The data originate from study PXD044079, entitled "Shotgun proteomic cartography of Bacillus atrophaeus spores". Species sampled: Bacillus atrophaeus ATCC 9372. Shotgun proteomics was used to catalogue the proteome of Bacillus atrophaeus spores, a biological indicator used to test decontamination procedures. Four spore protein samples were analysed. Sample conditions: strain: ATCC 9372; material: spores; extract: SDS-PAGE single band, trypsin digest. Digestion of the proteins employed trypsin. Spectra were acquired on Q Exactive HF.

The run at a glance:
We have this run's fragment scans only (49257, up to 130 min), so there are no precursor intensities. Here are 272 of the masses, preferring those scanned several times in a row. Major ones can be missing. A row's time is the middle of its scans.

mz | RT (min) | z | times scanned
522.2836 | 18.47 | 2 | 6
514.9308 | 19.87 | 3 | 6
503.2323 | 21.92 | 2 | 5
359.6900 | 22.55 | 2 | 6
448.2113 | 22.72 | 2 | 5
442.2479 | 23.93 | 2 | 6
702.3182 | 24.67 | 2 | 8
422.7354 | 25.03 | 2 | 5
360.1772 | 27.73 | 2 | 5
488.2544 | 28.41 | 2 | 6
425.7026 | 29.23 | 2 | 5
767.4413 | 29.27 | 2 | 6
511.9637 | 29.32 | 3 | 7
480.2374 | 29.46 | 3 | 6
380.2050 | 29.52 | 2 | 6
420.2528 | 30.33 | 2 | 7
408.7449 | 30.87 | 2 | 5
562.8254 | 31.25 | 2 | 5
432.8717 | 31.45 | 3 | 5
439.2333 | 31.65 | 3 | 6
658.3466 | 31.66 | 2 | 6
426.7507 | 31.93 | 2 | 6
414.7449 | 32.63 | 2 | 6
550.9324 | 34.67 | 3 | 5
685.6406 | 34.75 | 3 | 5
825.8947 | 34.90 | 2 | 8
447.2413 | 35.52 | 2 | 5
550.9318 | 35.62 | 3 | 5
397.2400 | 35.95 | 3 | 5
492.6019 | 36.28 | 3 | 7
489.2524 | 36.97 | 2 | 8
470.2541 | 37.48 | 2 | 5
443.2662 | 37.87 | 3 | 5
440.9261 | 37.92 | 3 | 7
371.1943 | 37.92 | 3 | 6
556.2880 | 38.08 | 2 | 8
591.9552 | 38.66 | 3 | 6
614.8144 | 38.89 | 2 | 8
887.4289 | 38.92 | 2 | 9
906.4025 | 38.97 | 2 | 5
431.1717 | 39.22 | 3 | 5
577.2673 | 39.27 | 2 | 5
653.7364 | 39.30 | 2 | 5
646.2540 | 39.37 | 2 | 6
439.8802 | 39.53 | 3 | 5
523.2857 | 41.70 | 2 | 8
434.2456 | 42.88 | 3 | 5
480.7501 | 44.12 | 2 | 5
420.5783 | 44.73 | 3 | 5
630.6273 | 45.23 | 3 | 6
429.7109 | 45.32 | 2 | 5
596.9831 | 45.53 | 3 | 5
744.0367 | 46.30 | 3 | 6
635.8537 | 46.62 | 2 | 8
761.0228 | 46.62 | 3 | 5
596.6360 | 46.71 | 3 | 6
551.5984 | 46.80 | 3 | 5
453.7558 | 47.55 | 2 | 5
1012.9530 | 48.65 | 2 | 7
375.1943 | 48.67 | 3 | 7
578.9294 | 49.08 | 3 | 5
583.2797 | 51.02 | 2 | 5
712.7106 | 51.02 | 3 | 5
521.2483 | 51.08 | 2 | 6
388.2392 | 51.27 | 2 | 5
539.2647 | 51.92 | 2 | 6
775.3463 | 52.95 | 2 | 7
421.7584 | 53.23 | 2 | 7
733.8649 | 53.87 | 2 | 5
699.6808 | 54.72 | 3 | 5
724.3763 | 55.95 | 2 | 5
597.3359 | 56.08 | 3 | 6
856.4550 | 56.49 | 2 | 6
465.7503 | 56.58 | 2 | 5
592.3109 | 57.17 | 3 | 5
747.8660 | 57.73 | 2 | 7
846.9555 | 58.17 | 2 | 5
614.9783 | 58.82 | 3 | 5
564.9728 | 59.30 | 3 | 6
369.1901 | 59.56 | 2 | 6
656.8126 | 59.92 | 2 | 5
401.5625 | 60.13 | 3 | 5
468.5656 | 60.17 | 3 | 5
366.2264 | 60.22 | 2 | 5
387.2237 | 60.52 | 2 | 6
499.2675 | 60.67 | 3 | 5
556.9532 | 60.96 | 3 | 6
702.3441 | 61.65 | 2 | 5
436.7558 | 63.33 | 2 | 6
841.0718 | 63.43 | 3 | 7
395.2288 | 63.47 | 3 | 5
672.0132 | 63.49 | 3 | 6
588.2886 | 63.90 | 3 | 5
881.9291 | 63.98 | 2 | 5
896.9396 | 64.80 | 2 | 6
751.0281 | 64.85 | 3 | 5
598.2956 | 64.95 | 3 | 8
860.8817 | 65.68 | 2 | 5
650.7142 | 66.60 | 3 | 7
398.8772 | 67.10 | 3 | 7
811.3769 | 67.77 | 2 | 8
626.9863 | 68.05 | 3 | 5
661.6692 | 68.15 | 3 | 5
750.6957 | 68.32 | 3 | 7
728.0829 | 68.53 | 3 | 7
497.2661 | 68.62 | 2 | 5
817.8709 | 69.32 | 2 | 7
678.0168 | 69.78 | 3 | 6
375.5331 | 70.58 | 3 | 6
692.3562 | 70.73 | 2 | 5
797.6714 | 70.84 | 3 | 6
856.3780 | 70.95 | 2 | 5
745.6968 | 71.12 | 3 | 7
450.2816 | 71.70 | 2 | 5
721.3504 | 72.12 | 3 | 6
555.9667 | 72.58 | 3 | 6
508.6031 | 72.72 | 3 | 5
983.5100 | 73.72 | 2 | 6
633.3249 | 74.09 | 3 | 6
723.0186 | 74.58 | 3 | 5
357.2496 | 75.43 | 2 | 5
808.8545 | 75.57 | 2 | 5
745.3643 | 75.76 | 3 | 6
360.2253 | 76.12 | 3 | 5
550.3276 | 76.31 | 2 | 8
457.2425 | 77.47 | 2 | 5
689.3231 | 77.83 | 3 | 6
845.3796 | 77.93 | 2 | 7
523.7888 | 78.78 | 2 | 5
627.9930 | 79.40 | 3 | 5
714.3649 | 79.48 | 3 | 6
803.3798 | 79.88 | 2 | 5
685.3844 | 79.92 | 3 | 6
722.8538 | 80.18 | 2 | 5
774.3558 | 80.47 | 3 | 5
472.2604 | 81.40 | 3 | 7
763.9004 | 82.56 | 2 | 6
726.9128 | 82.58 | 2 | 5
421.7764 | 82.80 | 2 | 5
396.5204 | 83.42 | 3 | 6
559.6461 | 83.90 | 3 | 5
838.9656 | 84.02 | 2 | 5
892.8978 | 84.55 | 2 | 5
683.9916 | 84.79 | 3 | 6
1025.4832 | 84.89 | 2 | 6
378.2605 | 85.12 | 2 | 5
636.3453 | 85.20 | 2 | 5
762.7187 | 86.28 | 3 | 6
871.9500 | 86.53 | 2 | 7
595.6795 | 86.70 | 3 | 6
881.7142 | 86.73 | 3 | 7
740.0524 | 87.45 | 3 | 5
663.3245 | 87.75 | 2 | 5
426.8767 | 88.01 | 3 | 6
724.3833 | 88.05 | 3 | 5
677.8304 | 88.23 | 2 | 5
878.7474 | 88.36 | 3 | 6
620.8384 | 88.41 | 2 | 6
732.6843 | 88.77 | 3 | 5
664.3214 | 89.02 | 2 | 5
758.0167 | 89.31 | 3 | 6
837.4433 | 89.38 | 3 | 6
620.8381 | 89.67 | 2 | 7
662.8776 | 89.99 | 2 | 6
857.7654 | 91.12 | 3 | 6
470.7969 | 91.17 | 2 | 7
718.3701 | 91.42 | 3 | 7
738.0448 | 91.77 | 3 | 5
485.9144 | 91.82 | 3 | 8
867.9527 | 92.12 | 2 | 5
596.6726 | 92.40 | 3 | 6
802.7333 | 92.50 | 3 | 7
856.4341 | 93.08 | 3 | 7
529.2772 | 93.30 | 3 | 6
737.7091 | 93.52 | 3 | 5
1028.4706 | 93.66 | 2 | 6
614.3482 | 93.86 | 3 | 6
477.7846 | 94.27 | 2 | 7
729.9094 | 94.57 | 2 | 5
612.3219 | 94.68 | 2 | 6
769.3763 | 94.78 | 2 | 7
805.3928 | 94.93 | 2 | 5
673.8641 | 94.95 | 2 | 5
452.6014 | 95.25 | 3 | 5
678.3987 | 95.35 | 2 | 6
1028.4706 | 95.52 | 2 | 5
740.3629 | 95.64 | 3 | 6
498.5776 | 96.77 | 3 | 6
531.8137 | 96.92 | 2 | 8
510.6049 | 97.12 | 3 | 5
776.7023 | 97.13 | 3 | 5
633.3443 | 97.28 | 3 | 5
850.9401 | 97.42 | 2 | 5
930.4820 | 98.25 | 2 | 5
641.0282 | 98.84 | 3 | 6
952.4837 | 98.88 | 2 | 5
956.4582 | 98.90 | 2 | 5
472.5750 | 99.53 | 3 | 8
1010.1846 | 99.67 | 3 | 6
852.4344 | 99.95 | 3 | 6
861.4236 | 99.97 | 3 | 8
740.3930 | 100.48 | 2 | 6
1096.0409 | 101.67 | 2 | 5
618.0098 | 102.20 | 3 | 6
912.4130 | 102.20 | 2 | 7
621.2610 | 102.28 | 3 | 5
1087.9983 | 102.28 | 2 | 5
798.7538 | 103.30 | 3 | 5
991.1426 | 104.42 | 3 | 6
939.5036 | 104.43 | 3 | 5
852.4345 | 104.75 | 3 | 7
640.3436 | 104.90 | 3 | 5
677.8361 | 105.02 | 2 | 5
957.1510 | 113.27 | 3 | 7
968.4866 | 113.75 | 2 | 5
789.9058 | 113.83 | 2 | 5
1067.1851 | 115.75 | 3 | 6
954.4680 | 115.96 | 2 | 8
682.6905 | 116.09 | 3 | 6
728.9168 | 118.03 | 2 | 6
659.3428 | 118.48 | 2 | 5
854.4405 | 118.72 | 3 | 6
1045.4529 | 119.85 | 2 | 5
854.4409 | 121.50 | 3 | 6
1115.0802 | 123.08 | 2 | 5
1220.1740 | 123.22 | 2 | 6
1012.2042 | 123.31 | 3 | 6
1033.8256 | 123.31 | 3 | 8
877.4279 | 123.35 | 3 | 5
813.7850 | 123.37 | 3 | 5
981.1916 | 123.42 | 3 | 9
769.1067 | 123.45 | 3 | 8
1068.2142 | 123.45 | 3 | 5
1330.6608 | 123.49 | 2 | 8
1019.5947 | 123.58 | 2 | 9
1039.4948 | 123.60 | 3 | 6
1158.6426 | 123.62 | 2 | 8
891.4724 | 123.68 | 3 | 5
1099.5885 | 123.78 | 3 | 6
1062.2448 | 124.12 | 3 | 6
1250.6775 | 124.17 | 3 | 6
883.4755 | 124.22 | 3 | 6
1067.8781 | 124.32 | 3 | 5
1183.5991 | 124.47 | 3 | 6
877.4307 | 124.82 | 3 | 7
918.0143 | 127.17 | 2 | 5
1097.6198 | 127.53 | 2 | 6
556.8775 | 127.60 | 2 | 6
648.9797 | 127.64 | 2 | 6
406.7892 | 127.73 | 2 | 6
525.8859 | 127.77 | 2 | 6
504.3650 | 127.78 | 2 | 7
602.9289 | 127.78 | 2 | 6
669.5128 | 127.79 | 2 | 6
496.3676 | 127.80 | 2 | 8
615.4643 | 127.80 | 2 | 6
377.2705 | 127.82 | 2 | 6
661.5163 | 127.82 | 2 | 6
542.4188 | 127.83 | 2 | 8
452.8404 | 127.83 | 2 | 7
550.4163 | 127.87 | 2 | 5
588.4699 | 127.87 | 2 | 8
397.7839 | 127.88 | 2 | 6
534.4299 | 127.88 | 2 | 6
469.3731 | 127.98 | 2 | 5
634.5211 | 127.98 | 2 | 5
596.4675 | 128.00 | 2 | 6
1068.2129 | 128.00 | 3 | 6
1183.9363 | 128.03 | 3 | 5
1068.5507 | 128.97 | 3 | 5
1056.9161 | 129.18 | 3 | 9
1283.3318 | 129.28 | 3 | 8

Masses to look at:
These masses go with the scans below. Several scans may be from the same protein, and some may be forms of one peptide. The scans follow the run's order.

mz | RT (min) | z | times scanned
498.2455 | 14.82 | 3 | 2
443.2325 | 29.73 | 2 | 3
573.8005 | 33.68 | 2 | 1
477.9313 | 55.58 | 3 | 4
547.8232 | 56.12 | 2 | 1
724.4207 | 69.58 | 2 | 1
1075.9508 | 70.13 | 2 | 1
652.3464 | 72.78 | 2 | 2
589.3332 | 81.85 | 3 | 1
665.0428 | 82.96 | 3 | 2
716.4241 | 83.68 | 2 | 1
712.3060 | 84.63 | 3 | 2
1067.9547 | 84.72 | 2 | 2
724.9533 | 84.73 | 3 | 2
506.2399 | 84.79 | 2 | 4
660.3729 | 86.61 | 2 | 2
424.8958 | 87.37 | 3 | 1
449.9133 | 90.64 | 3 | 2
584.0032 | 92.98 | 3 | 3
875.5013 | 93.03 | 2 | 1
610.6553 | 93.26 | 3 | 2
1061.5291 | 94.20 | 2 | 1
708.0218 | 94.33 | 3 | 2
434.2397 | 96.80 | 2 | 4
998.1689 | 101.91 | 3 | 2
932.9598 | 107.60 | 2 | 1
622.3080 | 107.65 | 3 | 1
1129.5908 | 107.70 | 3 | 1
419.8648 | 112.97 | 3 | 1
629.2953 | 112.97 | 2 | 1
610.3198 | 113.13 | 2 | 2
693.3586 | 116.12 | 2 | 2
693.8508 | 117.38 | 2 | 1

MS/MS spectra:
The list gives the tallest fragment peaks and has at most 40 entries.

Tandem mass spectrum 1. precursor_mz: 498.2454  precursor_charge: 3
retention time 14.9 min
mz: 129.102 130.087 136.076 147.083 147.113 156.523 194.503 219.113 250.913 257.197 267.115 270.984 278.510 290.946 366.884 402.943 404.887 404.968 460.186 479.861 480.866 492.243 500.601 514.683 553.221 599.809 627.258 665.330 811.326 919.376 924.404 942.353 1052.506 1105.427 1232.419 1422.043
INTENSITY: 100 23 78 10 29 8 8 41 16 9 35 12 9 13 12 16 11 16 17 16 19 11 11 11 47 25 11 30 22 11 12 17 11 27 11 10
Proposed sequence: YMSRHDEADIKK
Reliability: 0.90
Could also be: none in contention
Ion assignments:
ion	m/z
y1-H2O+	129.102
y1-NH3+	130.087
immonium Y	136.076
y1+	147.113
y2-H2O+	257.197
a2+	267.115
b7++	460.186
p-H2O+++	492.243
b9++	553.221
y10++	599.809
y11++	665.330
b7+	919.376
b9+	1105.427

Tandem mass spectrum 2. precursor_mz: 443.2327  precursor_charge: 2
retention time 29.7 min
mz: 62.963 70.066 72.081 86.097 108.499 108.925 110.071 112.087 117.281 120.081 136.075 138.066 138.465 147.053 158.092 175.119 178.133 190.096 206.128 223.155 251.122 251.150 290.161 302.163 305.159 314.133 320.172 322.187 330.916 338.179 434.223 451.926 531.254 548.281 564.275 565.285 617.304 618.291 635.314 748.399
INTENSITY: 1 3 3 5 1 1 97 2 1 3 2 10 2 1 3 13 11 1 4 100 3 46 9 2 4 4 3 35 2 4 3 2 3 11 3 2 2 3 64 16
Proposed sequence: HISPEFR
Reliability: 0.99
Could also be: none in contention
Ion assignments:
ion	m/z
immonium P	70.066
immonium L/I	86.097
immonium H	110.071
immonium R-NH3	112.087
immonium F	120.081
y1-NH3+	158.092
y1+	175.119
a2+	223.155
b2+	251.150
y2-NH3+	305.159
internal SPE	314.133
b3-H2O+	320.172
y2+	322.187
b3+	338.179
p-H2O++	434.223
y4-NH3+	531.254
y4+	548.281
b5+	564.275
y5-H2O+	617.304
y5-NH3+	618.291
y5+	635.314
y6+	748.399

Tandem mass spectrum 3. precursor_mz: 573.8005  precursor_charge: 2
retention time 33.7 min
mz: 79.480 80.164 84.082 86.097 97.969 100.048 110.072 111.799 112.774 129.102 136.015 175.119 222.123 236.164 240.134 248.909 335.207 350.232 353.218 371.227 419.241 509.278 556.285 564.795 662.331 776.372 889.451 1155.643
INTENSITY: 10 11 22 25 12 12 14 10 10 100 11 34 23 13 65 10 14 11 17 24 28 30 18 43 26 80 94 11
Proposed sequence: EKLNNEIMR
Reliability: 0.99
Could also be: none in contention
Ion assignments:
ion	m/z
immonium K-NH3	84.082
immonium L/I	86.097
y1+	175.119
b2-H2O+	240.134
b3-H2O+	353.218
b3+	371.227
y3+	419.241
y8++	509.278
p-H2O++	564.795
y5+	662.331
y6+	776.372
y7+	889.451

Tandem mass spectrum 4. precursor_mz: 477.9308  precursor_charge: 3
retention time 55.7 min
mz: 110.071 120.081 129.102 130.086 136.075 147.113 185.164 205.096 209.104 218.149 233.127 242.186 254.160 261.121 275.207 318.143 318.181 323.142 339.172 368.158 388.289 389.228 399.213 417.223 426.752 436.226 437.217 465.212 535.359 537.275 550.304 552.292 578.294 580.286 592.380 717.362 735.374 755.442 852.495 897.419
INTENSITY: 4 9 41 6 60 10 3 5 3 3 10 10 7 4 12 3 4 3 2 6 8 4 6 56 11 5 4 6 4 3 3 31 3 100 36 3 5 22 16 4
Proposed sequence: RPYYPYGFLKK
Reliability: 0.99
Could also be: none in contention
Ion assignments:
ion	m/z
immonium F	120.081
y1-H2O+	129.102
y1-NH3+	130.086
immonium Y	136.075
y1+	147.113
internal GF	205.096
internal PY-CO	233.127
internal LK	242.186
b2+	254.160
internal PY	261.121
y2+	275.207
internal PYG	318.143
internal GFL	318.181
b5++	339.172
internal YGF	368.158
y3+	388.289
a3+	389.228
b3-H2O+	399.213
b3+	417.223
y7++	426.752
internal PYGF	465.212
y4+	535.359
a4+	552.292
internal PYGFL	578.294
b4+	580.286
y5+	592.380
y6+	755.442
y7+	852.495
b7+	897.419
Probable co-eluting peptide: AHNILM[+15.9949]PTFSQR, charge 3, m/z 477.58; its peaks: b2+ 209.104, b3+ 323.142, b4+ 436.226, y4+ 537.275, y6+ 735.374

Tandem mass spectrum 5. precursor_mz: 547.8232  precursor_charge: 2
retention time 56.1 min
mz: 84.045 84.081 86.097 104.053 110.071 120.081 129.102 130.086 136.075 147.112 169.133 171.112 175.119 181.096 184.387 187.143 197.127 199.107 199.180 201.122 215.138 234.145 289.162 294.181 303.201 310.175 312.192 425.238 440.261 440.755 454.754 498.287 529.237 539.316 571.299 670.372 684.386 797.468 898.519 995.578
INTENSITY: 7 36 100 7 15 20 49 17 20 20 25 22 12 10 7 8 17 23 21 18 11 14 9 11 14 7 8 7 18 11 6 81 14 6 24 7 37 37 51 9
Proposed sequence: VPTLIMHGVK
Reliability: 0.99
Could also be: none in contention
Ion assignments:
ion	m/z
immonium K-NH3	84.081
immonium L/I	86.097
immonium M	104.053
immonium H	110.071
y1-H2O+	129.102
y1-NH3+	130.086
y1+	147.112
a2+	169.133
internal PT-CO	171.112
internal PT-H2O	181.096
internal TL-CO	187.143
b2+	197.127
internal PT	199.107
internal TL	215.138
internal PTL-H2O	294.181
y3+	303.201
internal PTL	312.192
b8++	425.238
y4+	440.261
y8-H2O++	440.755
y9++	498.287
p-NH3++	539.316
y5+	571.299
y6+	684.386
y7+	797.468
y8+	898.519
y9+	995.578

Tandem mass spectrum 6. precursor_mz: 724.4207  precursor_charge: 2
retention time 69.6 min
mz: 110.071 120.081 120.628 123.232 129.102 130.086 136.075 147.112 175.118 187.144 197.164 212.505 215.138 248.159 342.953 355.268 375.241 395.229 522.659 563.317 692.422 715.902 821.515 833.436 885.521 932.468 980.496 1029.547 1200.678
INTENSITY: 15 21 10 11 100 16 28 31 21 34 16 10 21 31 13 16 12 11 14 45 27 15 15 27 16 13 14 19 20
Proposed sequence: KLILM[+15.9949]GAAAPAFTK
Reliability: 0.99
Could also be: none in contention
Ion assignments:
ion	m/z
immonium F	120.081
y1-H2O+	129.102
y1-NH3+	130.086
y1+	147.112
y2+	248.159
b3+	355.268
y3+	395.229
y5+	563.317
p-CH4SO++	692.422
p-NH3++	715.902
b9+	885.521
y10+	980.496
b12+	1200.678

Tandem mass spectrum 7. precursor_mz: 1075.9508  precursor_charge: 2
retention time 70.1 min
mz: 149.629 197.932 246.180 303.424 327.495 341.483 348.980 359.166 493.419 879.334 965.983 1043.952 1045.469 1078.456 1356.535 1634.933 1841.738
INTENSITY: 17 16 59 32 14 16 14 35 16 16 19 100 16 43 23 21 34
Proposed sequence: SDRPWTGYDYDTM[+15.9949]ADDVK
Reliability: 0.60
Could also be: none in contention
Ion assignments:
ion	m/z
y2+	246.180
b3+	359.166
p-CH4SO++	1043.952
b9+	1078.456
b11+	1356.535

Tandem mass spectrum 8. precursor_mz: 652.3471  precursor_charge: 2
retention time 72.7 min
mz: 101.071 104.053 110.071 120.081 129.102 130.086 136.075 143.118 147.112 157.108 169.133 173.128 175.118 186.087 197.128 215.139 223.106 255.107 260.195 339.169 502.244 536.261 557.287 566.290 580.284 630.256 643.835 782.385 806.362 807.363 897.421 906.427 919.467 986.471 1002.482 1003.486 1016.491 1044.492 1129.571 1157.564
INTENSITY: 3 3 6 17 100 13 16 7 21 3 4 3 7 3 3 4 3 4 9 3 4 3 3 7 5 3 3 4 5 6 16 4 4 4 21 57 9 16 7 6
Relative to scan 4, the neutral mass is about 128.09 Da lighter. Shared peaks include scan 4's b4+, b5++, b7+ and y1+. Shifted by that mass: that scan's y3+ to 260.195 (y2+ here).
Proposed sequence: RPYYPYGFLK
Reliability: 0.99
Could also be: none in contention
Ion assignments:
ion	m/z
immonium F	120.081
y1-H2O+	129.102
y1-NH3+	130.086
immonium Y	136.075
y1+	147.112
y2+	260.195
b5++	339.169
b4+	580.284
p-NH3++	643.835
b7+	897.421
a8+	1016.491
b8+	1044.492
a9+	1129.571
b9+	1157.564

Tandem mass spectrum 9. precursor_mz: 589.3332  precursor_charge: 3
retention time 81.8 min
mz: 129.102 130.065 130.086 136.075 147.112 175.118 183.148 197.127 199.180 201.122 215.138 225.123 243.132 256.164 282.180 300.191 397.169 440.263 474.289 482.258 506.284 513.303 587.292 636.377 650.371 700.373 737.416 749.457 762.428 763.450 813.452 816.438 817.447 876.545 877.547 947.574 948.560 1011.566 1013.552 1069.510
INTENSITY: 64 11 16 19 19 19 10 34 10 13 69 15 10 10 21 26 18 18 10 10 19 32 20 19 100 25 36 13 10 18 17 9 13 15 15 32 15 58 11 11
Proposed sequence: ELGDIKVPTLIM[+15.9949]HGVK
Reliability: 0.90
Could also be: none in contention
Ion assignments:
ion	m/z
y1-H2O+	129.102
y1-NH3+	130.086
y1+	147.112
a2+	215.138
b2-H2O+	225.123
b2+	243.132
b4-H2O+	397.169
y4+	440.263
y9++	506.284
y5+	587.292
y6-CH4SO+	636.377
y6+	700.373
b7-H2O+	737.416
y7-CH4SO+	749.457
y14++	762.428
y7+	813.452
y9+	1011.566

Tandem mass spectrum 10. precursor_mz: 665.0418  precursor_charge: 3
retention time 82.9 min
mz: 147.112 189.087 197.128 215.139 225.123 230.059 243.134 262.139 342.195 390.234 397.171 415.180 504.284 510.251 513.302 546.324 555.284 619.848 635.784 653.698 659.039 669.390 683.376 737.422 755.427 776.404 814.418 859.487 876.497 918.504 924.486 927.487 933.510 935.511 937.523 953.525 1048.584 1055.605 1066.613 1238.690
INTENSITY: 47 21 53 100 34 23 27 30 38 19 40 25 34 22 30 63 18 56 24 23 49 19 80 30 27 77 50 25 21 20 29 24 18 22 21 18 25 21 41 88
Against scan 9, the neutral mass is about 227.13 Da heavier. Shared peaks include scan 9's b2+ and y1+. Shifted by that mass, divided by the ion's charge: that scan's y5+ to 814.418 (y7+ here), y9+ to 1238.690 (y11+ here), y9++ to 619.848 (y11++ here).
Proposed sequence: ELGDIKVPTLIMHGVKDK
Reliability: 0.99
Could also be: none in contention
Ion assignments:
ion	m/z
y1+	147.112
internal VP	197.128
a2+	215.139
b2-H2O+	225.123
b2+	243.134
y2+	262.139
y6++	342.195
y3+	390.234
b4-H2O+	397.171
b4+	415.180
b5-H2O+	510.251
y5+	546.324
y11++	619.848
p-H2O+++	659.039
y6+	683.376
b7-H2O+	737.422
b7+	755.427
y7+	814.418
b9-H2O+	935.511
b9+	953.525
b10+	1066.613
y11+	1238.690

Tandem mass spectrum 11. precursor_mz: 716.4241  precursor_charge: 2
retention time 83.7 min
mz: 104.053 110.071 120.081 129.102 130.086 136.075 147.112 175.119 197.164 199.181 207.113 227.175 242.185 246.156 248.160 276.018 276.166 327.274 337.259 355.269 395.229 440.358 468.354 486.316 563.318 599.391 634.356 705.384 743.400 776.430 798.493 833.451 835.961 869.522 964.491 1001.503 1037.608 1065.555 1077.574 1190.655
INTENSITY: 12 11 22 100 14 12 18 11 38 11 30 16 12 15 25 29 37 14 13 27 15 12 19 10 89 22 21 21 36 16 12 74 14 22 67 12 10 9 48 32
Relative to scan 6, this peptide measures about 15.99 Da lighter. The peaks in common include that scan's b3+, y1+, y2+, y3+ and y5+. Shifted by that mass: that scan's b9+ to 869.522, y10+ to 964.491.
Proposed sequence: KLILMGAAAPAFTK
Reliability: 0.99
Could also be: none in contention
Ion assignments:
ion	m/z
immonium M	104.053
immonium F	120.081
y1-H2O+	129.102
y1-NH3+	130.086
y1+	147.112
internal LI-CO	199.181
internal LI	227.175
b2+	242.185
y2+	248.160
a3+	327.274
b3-H2O+	337.259
b3+	355.269
y3+	395.229
a4+	440.358
b4+	468.354
y5+	563.318
b5+	599.391
y6+	634.356
y7+	705.384
y8+	776.430
b8+	798.493
y9+	833.451
b9+	869.522
y10+	964.491
b11+	1037.608
y11+	1077.574
y12+	1190.655

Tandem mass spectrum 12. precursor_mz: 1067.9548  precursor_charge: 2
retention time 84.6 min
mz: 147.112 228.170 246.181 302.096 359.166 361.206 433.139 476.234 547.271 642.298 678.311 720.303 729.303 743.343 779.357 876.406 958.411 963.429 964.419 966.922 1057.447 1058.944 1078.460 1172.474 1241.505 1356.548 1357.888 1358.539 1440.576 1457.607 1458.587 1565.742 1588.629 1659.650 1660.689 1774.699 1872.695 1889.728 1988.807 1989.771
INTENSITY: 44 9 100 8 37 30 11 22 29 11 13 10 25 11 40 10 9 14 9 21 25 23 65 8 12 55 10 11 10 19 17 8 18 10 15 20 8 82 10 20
Proposed sequence: SDRPWTGYDYDTMADDVK
Reliability: 0.99
Could also be: none in contention
Ion assignments:
ion	m/z
y1+	147.112
y2-H2O+	228.170
y2+	246.181
internal ADD	302.096
b3+	359.166
y3+	361.206
internal MADD	433.139
y4+	476.234
y5+	547.271
b5+	642.298
y6+	678.311
b12-H2O++	720.303
b12++	729.303
b6+	743.343
y7+	779.357
y16-NH3++	958.411
b8+	963.429
y16++	966.922
y9+	1057.447
p-H2O++	1058.944
b9+	1078.460
y10+	1172.474
b11+	1356.548
b12-NH3+	1440.576
b12+	1457.607
b13+	1588.629
b15+	1774.699
b16-NH3+	1872.695
b16+	1889.728
b17+	1988.807

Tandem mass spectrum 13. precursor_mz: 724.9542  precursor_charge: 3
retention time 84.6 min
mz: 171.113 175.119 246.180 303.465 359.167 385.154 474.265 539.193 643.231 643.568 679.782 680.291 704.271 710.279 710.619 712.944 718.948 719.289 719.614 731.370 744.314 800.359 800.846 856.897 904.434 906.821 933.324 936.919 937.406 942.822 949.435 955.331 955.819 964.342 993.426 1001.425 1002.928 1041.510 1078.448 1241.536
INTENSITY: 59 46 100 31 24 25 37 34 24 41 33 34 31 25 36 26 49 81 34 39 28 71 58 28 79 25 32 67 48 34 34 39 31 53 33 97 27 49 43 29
Proposed sequence: SDRPWTGYDYDTMADDVK with a calcium ion in place of two protons (+37.947 Da); the site is not settled
Reliability: 0.40
Could also be: none in contention
Ion assignments:
ion	m/z
y2+	246.180
b3+	359.167
y9-H2O++	539.193
p-H2O+++	718.948
p-NH3+++	719.289
b7+	800.359
b15++	906.821
b16-H2O++	955.331
b16-NH3++	955.819
b16++	964.342
b9+	1078.448
b10+	1241.536

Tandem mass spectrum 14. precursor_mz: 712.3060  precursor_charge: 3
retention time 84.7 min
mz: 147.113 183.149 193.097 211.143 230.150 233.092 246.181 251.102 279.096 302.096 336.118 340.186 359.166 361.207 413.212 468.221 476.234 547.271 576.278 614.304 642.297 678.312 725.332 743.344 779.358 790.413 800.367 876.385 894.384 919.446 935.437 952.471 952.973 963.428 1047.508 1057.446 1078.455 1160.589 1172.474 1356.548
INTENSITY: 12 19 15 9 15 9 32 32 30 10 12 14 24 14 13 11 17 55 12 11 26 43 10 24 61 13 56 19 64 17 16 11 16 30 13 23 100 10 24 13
Same neutral mass as scan 12, at another charge and at about the same time. Recurring here: that scan's y2+, y3+, y4+, y5+, y6+, y7+, y9+ and y10+.
Proposed sequence: SDRPWTGYDYDTMADDVK
Reliability: 0.99
Could also be: none in contention
Ion assignments:
ion	m/z
y1+	147.113
y2+	246.181
internal YD-CO	251.102
internal YD	279.096
internal ADD	302.096
internal GYD	336.118
b3+	359.166
y3+	361.207
y4+	476.234
y5+	547.271
a5+	614.304
b5+	642.297
y6+	678.312
b6-H2O+	725.332
b6+	743.344
y7+	779.358
b7+	800.367
y8+	894.384
a8+	935.437
b8+	963.428
y9+	1057.446
b9+	1078.455
y10+	1172.474
b11+	1356.548
Probable co-eluting peptide: TKPIEFEQLQETLYHEK, charge 3, m/z 711.70; its peaks: b2+ 230.150, y3+ 413.212, y4+ 576.278, y7+ 919.446, y8+ 1047.508, y9+ 1160.589

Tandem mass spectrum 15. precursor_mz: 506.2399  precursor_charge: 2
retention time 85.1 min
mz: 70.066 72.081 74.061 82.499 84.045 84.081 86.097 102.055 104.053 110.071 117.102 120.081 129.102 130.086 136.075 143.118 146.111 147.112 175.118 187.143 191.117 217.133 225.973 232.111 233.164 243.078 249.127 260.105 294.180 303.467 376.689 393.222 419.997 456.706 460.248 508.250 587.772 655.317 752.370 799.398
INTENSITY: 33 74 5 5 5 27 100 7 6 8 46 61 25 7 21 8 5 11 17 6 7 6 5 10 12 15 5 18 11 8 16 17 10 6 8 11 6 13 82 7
Proposed sequence: VC[+57.0215]PFDFAR
Reliability: 0.99
Could also be: none in contention
Ion assignments:
ion	m/z
immonium P	70.066
immonium V	72.081
immonium F	120.081
y1+	175.118
a2+	232.111
b2+	260.105
y6++	376.689
y3+	393.222
y7++	456.706
y4+	508.250
y5+	655.317
y6+	752.370

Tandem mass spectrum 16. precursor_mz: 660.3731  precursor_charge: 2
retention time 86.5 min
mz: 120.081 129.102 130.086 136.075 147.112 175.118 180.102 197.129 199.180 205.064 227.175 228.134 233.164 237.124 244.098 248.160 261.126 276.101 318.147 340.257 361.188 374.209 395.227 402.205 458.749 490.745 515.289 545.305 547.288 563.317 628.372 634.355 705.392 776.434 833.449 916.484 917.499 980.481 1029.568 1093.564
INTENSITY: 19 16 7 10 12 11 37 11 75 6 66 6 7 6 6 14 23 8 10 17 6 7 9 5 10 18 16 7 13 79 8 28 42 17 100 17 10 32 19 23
Relative to scan 6, the neutral mass is about 128.10 Da lighter. The peaks in common include scan 6's y1+, y2+, y3+, y5+ and y10+. Shifted by that mass: that scan's b3+ to 227.175 (b2+ here).
Proposed sequence: LILM[+15.9949]GAAAPAFTK
Reliability: 0.99
Could also be: none in contention
Ion assignments:
ion	m/z
immonium F	120.081
y1-H2O+	129.102
y1-NH3+	130.086
y1+	147.112
a2+	199.180
internal M[+15.9949]G	205.064
b2+	227.175
y2+	248.160
internal LM[+15.9949]	261.126
internal M[+15.9949]GA	276.101
internal LM[+15.9949]G	318.147
b3+	340.257
internal ILM[+15.9949]	374.209
y3+	395.227
y10-CH4SO++	458.749
y10++	490.745
y11-CH4SO++	515.289
y5-H2O+	545.305
y11++	547.288
y5+	563.317
p-CH4SO++	628.372
y6+	634.355
y7+	705.392
y8+	776.434
y9+	833.449
y10-CH4SO+	916.484
y10+	980.481
y11-CH4SO+	1029.568
y11+	1093.564

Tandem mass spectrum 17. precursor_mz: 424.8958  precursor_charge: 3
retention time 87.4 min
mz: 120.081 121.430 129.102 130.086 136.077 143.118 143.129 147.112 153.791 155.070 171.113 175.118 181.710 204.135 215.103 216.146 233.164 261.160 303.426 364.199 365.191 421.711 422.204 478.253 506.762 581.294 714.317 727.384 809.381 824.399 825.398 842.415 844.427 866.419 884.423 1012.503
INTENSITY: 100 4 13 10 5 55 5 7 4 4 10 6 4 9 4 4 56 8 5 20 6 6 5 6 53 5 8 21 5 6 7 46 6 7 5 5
Proposed sequence: FIGIDFRGYGK
Reliability: 0.99
Could also be: none in contention
Ion assignments:
ion	m/z
immonium F	120.081
y1-H2O+	129.102
y1-NH3+	130.086
immonium Y	136.077
internal IG-CO	143.118
y1+	147.112
internal IG	171.113
y2+	204.135
a2+	233.164
b2+	261.160
y6++	364.199
y7++	421.711
y8++	478.253
y9++	506.762
y6+	727.384
y7-H2O+	824.399
y7-NH3+	825.398
y7+	842.415

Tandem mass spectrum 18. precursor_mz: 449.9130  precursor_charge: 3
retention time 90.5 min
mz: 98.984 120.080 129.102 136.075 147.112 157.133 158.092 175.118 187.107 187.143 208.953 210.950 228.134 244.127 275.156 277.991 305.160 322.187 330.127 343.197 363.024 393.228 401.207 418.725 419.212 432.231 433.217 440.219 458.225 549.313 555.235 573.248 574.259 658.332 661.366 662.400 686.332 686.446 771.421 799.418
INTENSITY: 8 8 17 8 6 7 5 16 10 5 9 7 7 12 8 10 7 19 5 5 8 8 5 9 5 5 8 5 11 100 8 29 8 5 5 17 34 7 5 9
Proposed sequence: KDVDDLIVQFR
Reliability: 0.99
Could also be: none in contention
Ion assignments:
ion	m/z
immonium F	120.080
y1-NH3+	158.092
y1+	175.118
internal VQ	228.134
b2+	244.127
y4++	275.156
y2-NH3+	305.160
y2+	322.187
internal DVD	330.127
b3+	343.197
y3-H2O+	432.231
y3-NH3+	433.217
b4-H2O+	440.219
b4+	458.225
y4+	549.313
b5-H2O+	555.235
b5+	573.248
y5+	662.400
b6+	686.332
a7+	771.421
b7+	799.418

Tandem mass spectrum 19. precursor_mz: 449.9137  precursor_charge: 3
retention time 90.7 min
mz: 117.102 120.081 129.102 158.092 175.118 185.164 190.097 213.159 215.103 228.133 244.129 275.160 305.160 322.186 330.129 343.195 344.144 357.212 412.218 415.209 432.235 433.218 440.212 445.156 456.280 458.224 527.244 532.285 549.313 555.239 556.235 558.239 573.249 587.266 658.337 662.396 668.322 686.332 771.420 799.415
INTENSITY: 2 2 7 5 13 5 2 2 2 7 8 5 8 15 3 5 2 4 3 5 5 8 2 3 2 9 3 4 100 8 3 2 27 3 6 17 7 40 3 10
The same precursor as scan 18 and at about the same time. Recurring here: scan 18's b5+, b6+, b7+, y1+, y2+, y4+, y4++ and y5+.
Proposed sequence: KDVDDLIVQFR
Reliability: 0.99
Could also be: none in contention
Ion assignments:
ion	m/z
immonium F	120.081
y1-NH3+	158.092
y1+	175.118
internal IV-CO	185.164
internal IV	213.159
internal DV	215.103
internal VQ	228.133
b2+	244.129
y4++	275.160
y2-NH3+	305.160
y2+	322.186
internal DVD	330.129
b3+	343.195
internal DDL	344.144
y3-H2O+	432.235
y3-NH3+	433.218
b4-H2O+	440.212
internal DVDD	445.156
b4+	458.224
y4-NH3+	532.285
y4+	549.313
b5-H2O+	555.239
b5+	573.249
a6+	658.337
y5+	662.396
b6-H2O+	668.322
b6+	686.332
a7+	771.420
b7+	799.415

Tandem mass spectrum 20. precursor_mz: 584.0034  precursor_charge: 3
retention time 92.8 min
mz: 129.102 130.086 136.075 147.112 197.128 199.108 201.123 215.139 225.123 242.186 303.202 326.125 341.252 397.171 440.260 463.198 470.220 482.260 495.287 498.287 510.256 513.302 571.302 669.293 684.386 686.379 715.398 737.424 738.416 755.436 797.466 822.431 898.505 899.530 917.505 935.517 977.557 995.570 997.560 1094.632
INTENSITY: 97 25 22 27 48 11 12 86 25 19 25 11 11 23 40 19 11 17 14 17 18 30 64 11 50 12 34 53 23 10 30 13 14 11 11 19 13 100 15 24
Relative to scan 9, this peptide measures about 15.99 Da lighter. Shared peaks include that scan's y1+ and y4+. Moved by the same mass, divided by the ion's charge: scan 9's y5+ to 571.302, y6+ to 684.386, y7+ to 797.466, y9+ to 995.570, y9++ to 498.287.
Proposed sequence: ELGDIKVPTLIMHGVK
Reliability: 0.99
Could also be: none in contention
Ion assignments:
ion	m/z
y1-H2O+	129.102
y1-NH3+	130.086
y1+	147.112
internal VP	197.128
internal PT	199.108
a2+	215.139
b2-H2O+	225.123
internal IK	242.186
y3+	303.202
internal MHG	326.125
internal IKV	341.252
b4-H2O+	397.171
y4+	440.260
y9++	498.287
b5-H2O+	510.256
y5+	571.302
y6+	684.386
b13-H2O++	715.398
b7-H2O+	737.424
b7+	755.436
y7+	797.466
y8+	898.505
b9-H2O+	935.517
y9-H2O+	977.557
y9+	995.570
y10+	1094.632

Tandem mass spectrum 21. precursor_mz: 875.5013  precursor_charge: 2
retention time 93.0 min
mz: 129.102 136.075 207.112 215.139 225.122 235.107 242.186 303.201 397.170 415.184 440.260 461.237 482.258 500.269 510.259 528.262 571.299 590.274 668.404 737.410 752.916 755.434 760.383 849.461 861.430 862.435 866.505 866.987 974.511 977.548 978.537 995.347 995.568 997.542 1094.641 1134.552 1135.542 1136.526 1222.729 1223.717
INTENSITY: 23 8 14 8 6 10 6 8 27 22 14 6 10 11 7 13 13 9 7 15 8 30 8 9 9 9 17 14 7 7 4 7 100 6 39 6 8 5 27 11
Same neutral mass as scan 20, in a different charge state and at about the same time. Recurring here: that scan's b7+, y3+, y4+, y5+, y9+ and y10+.
Proposed sequence: ELGDIKVPTLIMHGVK
Reliability: 0.99
Could also be: none in contention
Ion assignments:
ion	m/z
y1-H2O+	129.102
a2+	215.139
b2-H2O+	225.122
internal IK	242.186
y3+	303.201
b4-H2O+	397.170
b4+	415.184
y4+	440.260
a5+	500.269
b5-H2O+	510.259
b5+	528.262
y5+	571.299
y12++	668.404
b7-H2O+	737.410
b14++	752.916
b7+	755.434
p-H2O++	866.505
p-NH3++	866.987
y9-H2O+	977.548
y9-NH3+	978.537
y9+	995.568
y10+	1094.641
y11+	1222.729
Probable co-eluting peptide: SFTDYC[+57.0215]LTGIEANEK, charge 2, m/z 874.40; its peaks: b2+ 235.107, y4+ 461.237, y5+ 590.274, y7+ 760.383, y8+ 861.430, y9+ 974.511

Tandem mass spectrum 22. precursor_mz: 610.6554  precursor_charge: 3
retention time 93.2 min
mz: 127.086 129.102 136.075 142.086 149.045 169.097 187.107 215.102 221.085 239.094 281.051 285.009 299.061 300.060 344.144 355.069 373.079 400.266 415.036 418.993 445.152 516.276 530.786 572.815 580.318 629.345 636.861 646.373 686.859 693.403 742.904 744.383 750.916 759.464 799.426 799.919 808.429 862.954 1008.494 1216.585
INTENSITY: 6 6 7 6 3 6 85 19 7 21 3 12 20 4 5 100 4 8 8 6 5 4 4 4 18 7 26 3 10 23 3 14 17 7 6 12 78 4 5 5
Proposed sequence: DVDDLIVQFRNDRPK
Reliability: 0.99
Could also be: none in contention
Ion assignments:
ion	m/z
y1-H2O+	129.102
a2+	187.107
b2+	215.102
internal DDL	344.144
y3+	400.266
b4+	445.152
y8++	530.786
y9++	580.318
y10++	636.861
y11++	693.403
y12++	750.916
y13-H2O++	799.426
y13-NH3++	799.919
y13++	808.429

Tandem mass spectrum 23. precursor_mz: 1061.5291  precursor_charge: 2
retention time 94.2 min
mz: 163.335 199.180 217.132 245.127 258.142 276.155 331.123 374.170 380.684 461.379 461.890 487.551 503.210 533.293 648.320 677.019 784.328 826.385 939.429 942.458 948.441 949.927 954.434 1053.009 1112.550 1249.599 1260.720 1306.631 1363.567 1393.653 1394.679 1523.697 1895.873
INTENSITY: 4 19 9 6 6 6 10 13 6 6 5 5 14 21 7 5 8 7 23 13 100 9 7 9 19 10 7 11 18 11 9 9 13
Proposed sequence: LIPFEESGHGLFFDEKEK
Reliability: 0.99
Could also be: none in contention
Ion assignments:
ion	m/z
a2+	199.180
internal PF-CO	217.132
internal PF	245.127
y2-H2O+	258.142
y2+	276.155
internal PFE	374.170
internal PFEE	503.210
y4+	533.293
y5+	648.320
y14++	826.385
y16-H2O++	939.429
y7+	942.458
y16++	948.441
p-NH3++	1053.009
y9+	1112.550
y10+	1249.599
y11+	1306.631
y12+	1393.653
y16+	1895.873

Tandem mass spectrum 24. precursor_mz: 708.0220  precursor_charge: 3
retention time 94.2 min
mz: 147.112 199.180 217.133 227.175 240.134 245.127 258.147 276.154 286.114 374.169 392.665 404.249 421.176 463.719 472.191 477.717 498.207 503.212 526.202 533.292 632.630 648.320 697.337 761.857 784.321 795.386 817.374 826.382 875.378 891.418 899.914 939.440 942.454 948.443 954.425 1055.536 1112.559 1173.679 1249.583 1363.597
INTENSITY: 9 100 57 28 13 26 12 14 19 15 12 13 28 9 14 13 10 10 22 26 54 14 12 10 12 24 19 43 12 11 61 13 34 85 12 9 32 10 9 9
Same neutral mass as scan 23, in a different charge state and at about the same time. Shared peaks include scan 23's y2+, y4+, y5+, y7+, y9+, y14++ and y16++.
Proposed sequence: LIPFEESGHGLFFDEKEK
Reliability: 0.99
Could also be: none in contention
Ion assignments:
ion	m/z
y1+	147.112
a2+	199.180
internal PF-CO	217.133
b2+	227.175
internal PF	245.127
y2-H2O+	258.147
y2+	276.154
internal PFE	374.169
y3+	404.249
internal PFEE	503.212
y4+	533.292
y16+++	632.630
y5+	648.320
y12++	697.337
y13++	761.857
y6+	795.386
y14-H2O++	817.374
y14++	826.382
y15++	899.914
y16-H2O++	939.440
y7+	942.454
y16++	948.443
y8+	1055.536
y9+	1112.559

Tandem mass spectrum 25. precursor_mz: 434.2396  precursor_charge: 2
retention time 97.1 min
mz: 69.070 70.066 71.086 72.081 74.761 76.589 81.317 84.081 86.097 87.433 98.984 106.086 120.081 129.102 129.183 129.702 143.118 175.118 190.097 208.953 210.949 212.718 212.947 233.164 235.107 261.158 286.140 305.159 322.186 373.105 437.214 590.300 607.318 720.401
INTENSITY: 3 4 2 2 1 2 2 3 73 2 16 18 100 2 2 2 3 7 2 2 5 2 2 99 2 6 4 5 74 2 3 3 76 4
Relative to scan 17, the neutral mass is about 405.20 Da lighter. Shared peaks include that scan's b2+. Shifted by that mass: scan 17's y6+ to 322.186 (y2+ here), y7+ to 437.214 (y3+ here).
Proposed sequence: FIGIDFR
Reliability: 0.99
Could also be: none in contention
Ion assignments:
ion	m/z
immonium L/I	86.097
immonium F	120.081
y1+	175.118
a2+	233.164
b2+	261.158
internal GID	286.140
y2-NH3+	305.159
y2+	322.186
y3+	437.214
y5+	607.318
y6+	720.401

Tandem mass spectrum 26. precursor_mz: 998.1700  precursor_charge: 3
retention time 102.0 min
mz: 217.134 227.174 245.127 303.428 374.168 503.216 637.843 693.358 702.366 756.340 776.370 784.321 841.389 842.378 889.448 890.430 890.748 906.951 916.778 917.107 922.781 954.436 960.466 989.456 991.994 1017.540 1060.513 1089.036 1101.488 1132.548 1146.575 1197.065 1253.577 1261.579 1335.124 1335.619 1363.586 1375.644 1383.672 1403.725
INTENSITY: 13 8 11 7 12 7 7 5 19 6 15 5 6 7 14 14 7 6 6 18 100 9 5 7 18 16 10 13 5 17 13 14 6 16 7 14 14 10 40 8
Compared with scan 24, this peptide measures about 870.44 Da heavier. Shared peaks include scan 24's b2+. Shifted by that mass, divided by the ion's charge: scan 24's y1+ to 1017.540 (y8+ here), y2+ to 1146.575 (y9+ here), y4+ to 1403.725 (y11+ here), y12++ to 1132.548 (y19++ here), y13++ to 1197.065 (y20++ here).
Proposed sequence: LIPFEESGHGLFFDEKEKLNNEIMR
Reliability: 0.99
Could also be: none in contention
Ion assignments:
ion	m/z
internal PF-CO	217.134
b2+	227.174
internal PF	245.127
internal PFE	374.168
y10++	637.843
y11-H2O++	693.358
y11++	702.366
y6+	776.370
y7+	889.448
y14++	906.951
y24+++	960.466
y16++	991.994
y8+	1017.540
y17++	1060.513
y18++	1089.036
y19++	1132.548
y9+	1146.575
y20++	1197.065
y21++	1261.579
y22++	1335.124
y22++ M+1	1335.619
y23++	1383.672
y11+	1403.725

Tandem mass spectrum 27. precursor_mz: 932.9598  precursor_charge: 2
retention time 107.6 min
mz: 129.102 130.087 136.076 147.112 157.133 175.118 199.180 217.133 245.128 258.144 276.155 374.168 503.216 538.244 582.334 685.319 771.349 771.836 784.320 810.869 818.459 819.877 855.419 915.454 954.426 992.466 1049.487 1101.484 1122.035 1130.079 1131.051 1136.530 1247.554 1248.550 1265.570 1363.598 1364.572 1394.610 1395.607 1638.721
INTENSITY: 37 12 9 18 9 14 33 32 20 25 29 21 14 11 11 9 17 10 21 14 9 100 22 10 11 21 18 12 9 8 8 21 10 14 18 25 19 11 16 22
Compared with scan 23, the neutral mass is about 257.14 Da lighter. The peaks in common include that scan's y2+. Shifted by that mass: that scan's y7+ to 685.319 (y5+ here), y9+ to 855.419 (y7+ here), y10+ to 992.466 (y8+ here), y11+ to 1049.487 (y9+ here), y12+ to 1136.530 (y10+ here).
Proposed sequence: LIPFEESGHGLFFDEK
Reliability: 0.99
Could also be: none in contention
Ion assignments:
ion	m/z
y1-H2O+	129.102
y1-NH3+	130.087
y1+	147.112
a2+	199.180
internal PF-CO	217.133
internal PF	245.128
y2-H2O+	258.144
y2+	276.155
internal PFE	374.168
y4+	538.244
b5-H2O+	582.334
y5+	685.319
y13++	771.349
y14-H2O++	810.869
y14++	819.877
y7+	855.419
y8+	992.466
y9+	1049.487
y10+	1136.530
y11-H2O+	1247.554
y11-NH3+	1248.550
y11+	1265.570
y12+	1394.610
y12+ M+1	1395.607
y14+	1638.721

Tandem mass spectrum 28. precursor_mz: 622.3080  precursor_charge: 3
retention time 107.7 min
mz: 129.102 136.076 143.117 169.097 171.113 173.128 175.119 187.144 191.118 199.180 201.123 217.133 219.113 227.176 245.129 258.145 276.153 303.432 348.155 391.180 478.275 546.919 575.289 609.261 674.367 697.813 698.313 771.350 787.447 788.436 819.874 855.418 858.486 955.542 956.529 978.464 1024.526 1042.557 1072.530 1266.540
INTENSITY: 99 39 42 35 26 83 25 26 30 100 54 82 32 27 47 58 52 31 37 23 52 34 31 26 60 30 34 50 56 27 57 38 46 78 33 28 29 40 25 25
Same neutral mass as scan 27, in a different charge state and at about the same time. The peaks in common include scan 27's y2+, y7+, y13++ and y14++.
Proposed sequence: LIPFEESGHGLFFDEK
Reliability: 0.90
Could also be: none in contention
Ion assignments:
ion	m/z
y1-H2O+	129.102
a2+	199.180
b2+	227.176
y2-H2O+	258.145
y2+	276.153
y3+	391.180
y14+++	546.919
y12++	697.813
y12++ M+1	698.313
y13++	771.350
y14++	819.874
y7+	855.418

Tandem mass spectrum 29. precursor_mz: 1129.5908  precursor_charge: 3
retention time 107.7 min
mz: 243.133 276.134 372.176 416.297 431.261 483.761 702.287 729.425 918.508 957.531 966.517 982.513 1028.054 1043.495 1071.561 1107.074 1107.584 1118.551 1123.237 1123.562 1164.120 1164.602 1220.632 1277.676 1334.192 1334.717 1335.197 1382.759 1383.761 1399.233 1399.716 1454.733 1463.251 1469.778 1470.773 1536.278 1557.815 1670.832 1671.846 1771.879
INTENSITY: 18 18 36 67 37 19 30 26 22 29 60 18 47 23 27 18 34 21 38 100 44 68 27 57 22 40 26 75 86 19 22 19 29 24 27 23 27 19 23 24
Proposed sequence: QWFQELNLNASPYGTIHSAIALRDEDLRK via the M+1 peak
Reliability: 0.80
Could also be: none in contention
Ion assignments:
ion	m/z
y3+	416.297
b5-NH3+	702.287
y18++	1028.054
y19++	1071.561
y20++	1107.074
y20++ M+1	1107.584
p-H2O+++	1123.237
p-NH3+++	1123.562
y21++	1164.120
y22++	1220.632
y23++	1277.676
y24++	1334.192
y27++	1536.278

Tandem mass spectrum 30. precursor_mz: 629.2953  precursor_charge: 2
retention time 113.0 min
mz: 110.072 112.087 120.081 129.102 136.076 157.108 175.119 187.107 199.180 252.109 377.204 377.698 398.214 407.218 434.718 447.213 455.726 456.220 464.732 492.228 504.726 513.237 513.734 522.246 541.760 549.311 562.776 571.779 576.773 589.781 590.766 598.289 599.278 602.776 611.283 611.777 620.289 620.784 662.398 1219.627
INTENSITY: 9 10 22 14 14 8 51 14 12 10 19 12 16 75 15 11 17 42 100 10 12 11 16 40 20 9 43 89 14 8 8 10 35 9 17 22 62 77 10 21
Proposed sequence: unassigned

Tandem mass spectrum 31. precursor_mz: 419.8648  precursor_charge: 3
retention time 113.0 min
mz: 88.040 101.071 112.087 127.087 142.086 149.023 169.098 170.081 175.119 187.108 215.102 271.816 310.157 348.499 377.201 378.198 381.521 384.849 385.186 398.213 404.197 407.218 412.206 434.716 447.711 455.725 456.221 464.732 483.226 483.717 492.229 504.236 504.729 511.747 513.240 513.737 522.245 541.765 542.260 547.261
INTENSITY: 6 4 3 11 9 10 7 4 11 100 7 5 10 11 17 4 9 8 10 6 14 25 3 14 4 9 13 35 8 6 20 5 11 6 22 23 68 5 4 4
Proposed sequence: none found

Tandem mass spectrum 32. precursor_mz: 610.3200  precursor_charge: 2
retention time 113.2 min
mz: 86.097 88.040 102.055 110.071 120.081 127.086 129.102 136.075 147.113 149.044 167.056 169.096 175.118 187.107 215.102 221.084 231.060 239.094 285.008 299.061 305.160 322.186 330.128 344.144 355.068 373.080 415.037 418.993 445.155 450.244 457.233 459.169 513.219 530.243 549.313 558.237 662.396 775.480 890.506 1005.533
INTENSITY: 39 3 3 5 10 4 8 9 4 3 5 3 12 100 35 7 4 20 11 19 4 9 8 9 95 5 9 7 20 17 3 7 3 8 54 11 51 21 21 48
Against scan 18, the neutral mass is about 128.09 Da lighter. Recurring here: that scan's y1+, y2+, y4+ and y5+. Moved by the same mass: that scan's b3+ to 215.102 (b2+ here), b4+ to 330.128 (b3+ here), b5+ to 445.155 (b4+ here), b6+ to 558.237 (b5+ here).
Proposed sequence: DVDDLIVQFR
Reliability: 0.99
Could also be: none in contention
Ion assignments:
ion	m/z
immonium L/I	86.097
a1+	88.040
immonium F	120.081
y1+	175.118
a2+	187.107
b2+	215.102
internal DD	231.060
y2-NH3+	305.160
y2+	322.186
b3+	330.128
internal DDL	344.144
b4+	445.155
y3+	450.244
a5+	530.243
y4+	549.313
b5+	558.237
y5+	662.396
y6+	775.480
y7+	890.506
y8+	1005.533

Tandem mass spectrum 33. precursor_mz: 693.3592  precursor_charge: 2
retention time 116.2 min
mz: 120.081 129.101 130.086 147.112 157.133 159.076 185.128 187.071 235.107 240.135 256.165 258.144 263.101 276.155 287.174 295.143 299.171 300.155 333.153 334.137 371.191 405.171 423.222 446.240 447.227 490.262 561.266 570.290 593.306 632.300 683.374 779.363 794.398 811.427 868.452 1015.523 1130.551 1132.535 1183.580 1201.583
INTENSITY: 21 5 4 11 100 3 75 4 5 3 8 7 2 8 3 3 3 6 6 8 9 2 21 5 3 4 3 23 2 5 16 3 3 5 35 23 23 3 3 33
Proposed sequence: ALADFGQLFFEK
Reliability: 0.99
Could also be: none in contention
Ion assignments:
ion	m/z
immonium F	120.081
y1-H2O+	129.101
y1-NH3+	130.086
y1+	147.112
a2+	157.133
internal AD-CO	159.076
b2+	185.128
internal AD	187.071
internal DF-CO	235.107
b3+	256.165
y2-H2O+	258.144
internal DF	263.101
y2+	276.155
internal FF	295.143
internal GQL	299.171
internal LAD	300.155
internal FGQ	333.153
internal ADF	334.137
b4+	371.191
y3+	423.222
internal FGQL	446.240
y4+	570.290
y5+	683.374
y6-NH3+	794.398
y6+	811.427
y7+	868.452
y8+	1015.523
y9+	1130.551
y10-H2O+	1183.580
y10+	1201.583

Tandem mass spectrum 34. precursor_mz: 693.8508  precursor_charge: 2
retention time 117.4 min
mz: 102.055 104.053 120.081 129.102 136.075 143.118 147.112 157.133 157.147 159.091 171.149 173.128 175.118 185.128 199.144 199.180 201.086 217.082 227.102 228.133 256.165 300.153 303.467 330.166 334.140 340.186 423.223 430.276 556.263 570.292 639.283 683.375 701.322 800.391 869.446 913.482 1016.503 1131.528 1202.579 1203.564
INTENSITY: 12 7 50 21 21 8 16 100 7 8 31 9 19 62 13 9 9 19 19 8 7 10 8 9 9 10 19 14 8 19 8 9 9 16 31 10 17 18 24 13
Relative to scan 33, this peptide measures about 0.98 Da heavier. The peaks in common include that scan's b2+, b3+, y1+, y3+, y4+ and y5+. Shifted by that mass: scan 33's y7+ to 869.446, y8+ to 1016.503, y9+ to 1131.528, y10+ to 1202.579.
Proposed sequence: ALADFGQ[+0.9840]LFFEK
Reliability: 0.95
Could also be: none in contention
Ion assignments:
ion	m/z
immonium E	102.055
immonium F	120.081
y1-H2O+	129.102
y1+	147.112
a2+	157.133
b2+	185.128
b3+	256.165
internal LAD	300.153
internal ADF	334.140
y3+	423.223
y4+	570.292
y5+	683.375
b8-NH3+	800.391
y7+	869.446
y8+	1016.503
y9+	1131.528
y10+	1202.579

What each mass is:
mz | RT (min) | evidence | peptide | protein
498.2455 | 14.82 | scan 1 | YMSRHDEADIKK | Hydrolase (A0ABN3Z6U3)
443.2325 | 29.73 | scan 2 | HISPEFR | Hydrolase (A0ABN3Z6U3)
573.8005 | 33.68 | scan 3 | EKLNNEIMR | Hydrolase (A0ABN3Z6U3)
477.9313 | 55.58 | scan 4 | RPYYPYGFLKK | Hydrolase (A0ABN3Z6U3)
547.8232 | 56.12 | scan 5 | VPTLIMHGVK | Hydrolase (A0ABN3Z6U3)
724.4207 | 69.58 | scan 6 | KLILM[+15.9949]GAAAPAFTK | Hydrolase (A0ABN3Z6U3)
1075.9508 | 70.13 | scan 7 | SDRPWTGYDYDTM[+15.9949]ADDVK (uncertain) | Hydrolase (A0ABN3Z6U3), if the peptide is right
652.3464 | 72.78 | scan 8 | RPYYPYGFLK | Hydrolase (A0ABN3Z6U3)
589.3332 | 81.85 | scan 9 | ELGDIKVPTLIM[+15.9949]HGVK | Hydrolase (A0ABN3Z6U3)
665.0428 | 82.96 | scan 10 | ELGDIKVPTLIMHGVKDK | Hydrolase (A0ABN3Z6U3)
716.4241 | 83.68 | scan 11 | KLILMGAAAPAFTK | Hydrolase (A0ABN3Z6U3)
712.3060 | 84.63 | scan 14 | SDRPWTGYDYDTMADDVK | Hydrolase (A0ABN3Z6U3)
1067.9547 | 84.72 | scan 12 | SDRPWTGYDYDTMADDVK | Hydrolase (A0ABN3Z6U3)
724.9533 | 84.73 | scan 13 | SDRPWTGYDYDTMADDVK + a calcium ion in place of two protons (+37.947 Da) (site open) (only a guess) | Hydrolase (A0ABN3Z6U3), if the peptide is right
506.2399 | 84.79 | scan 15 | VC[+57.0215]PFDFAR | Hydrolase (A0ABN3Z6U3)
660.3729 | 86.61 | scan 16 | LILM[+15.9949]GAAAPAFTK | Hydrolase (A0ABN3Z6U3)
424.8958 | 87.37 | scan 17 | FIGIDFRGYGK | Hydrolase (A0ABN3Z6U3)
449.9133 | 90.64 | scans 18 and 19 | KDVDDLIVQFR | Hydrolase (A0ABN3Z6U3)
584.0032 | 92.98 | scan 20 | ELGDIKVPTLIMHGVK | Hydrolase (A0ABN3Z6U3)
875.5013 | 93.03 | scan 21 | ELGDIKVPTLIMHGVK | Hydrolase (A0ABN3Z6U3)
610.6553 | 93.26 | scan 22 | DVDDLIVQFRNDRPK | Hydrolase (A0ABN3Z6U3)
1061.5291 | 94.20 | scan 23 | LIPFEESGHGLFFDEKEK | Hydrolase (A0ABN3Z6U3)
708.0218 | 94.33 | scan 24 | LIPFEESGHGLFFDEKEK | Hydrolase (A0ABN3Z6U3)
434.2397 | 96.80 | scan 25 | FIGIDFR | Hydrolase (A0ABN3Z6U3)
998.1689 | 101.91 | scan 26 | LIPFEESGHGLFFDEKEKLNNEIMR | Hydrolase (A0ABN3Z6U3)
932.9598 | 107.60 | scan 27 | LIPFEESGHGLFFDEK | Hydrolase (A0ABN3Z6U3)
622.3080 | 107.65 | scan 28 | LIPFEESGHGLFFDEK | Hydrolase (A0ABN3Z6U3)
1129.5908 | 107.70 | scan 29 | QWFQELNLNASPYGTIHSAIALRDEDLRK via the M+1 peak (uncertain) | Hydrolase (A0ABN3Z6U3), if the peptide is right
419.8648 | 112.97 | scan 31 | not assigned | -
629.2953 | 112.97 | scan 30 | not assigned | -
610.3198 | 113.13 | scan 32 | DVDDLIVQFR | Hydrolase (A0ABN3Z6U3)
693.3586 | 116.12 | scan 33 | ALADFGQLFFEK | Hydrolase (A0ABN3Z6U3)
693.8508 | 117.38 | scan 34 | ALADFGQ[+0.9840]LFFEK | Hydrolase (A0ABN3Z6U3)

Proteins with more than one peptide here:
- Scans 1, 2, 3, 4, 5, 6, 8, 9, 10, 11, 12, 14, 15, 16, 17, 18, 19, 20, 21, 22, 23, 24, 25, 26, 27, 28, 32, 33 and 34: 21 peptides of Hydrolase (BATR1942_03085, A0ABN3Z6U3). These scans cover residues 51-79, 105-174, 204-229 and 240-264 of its 267 residues. Scans 7, 13 and 29 may belong here too.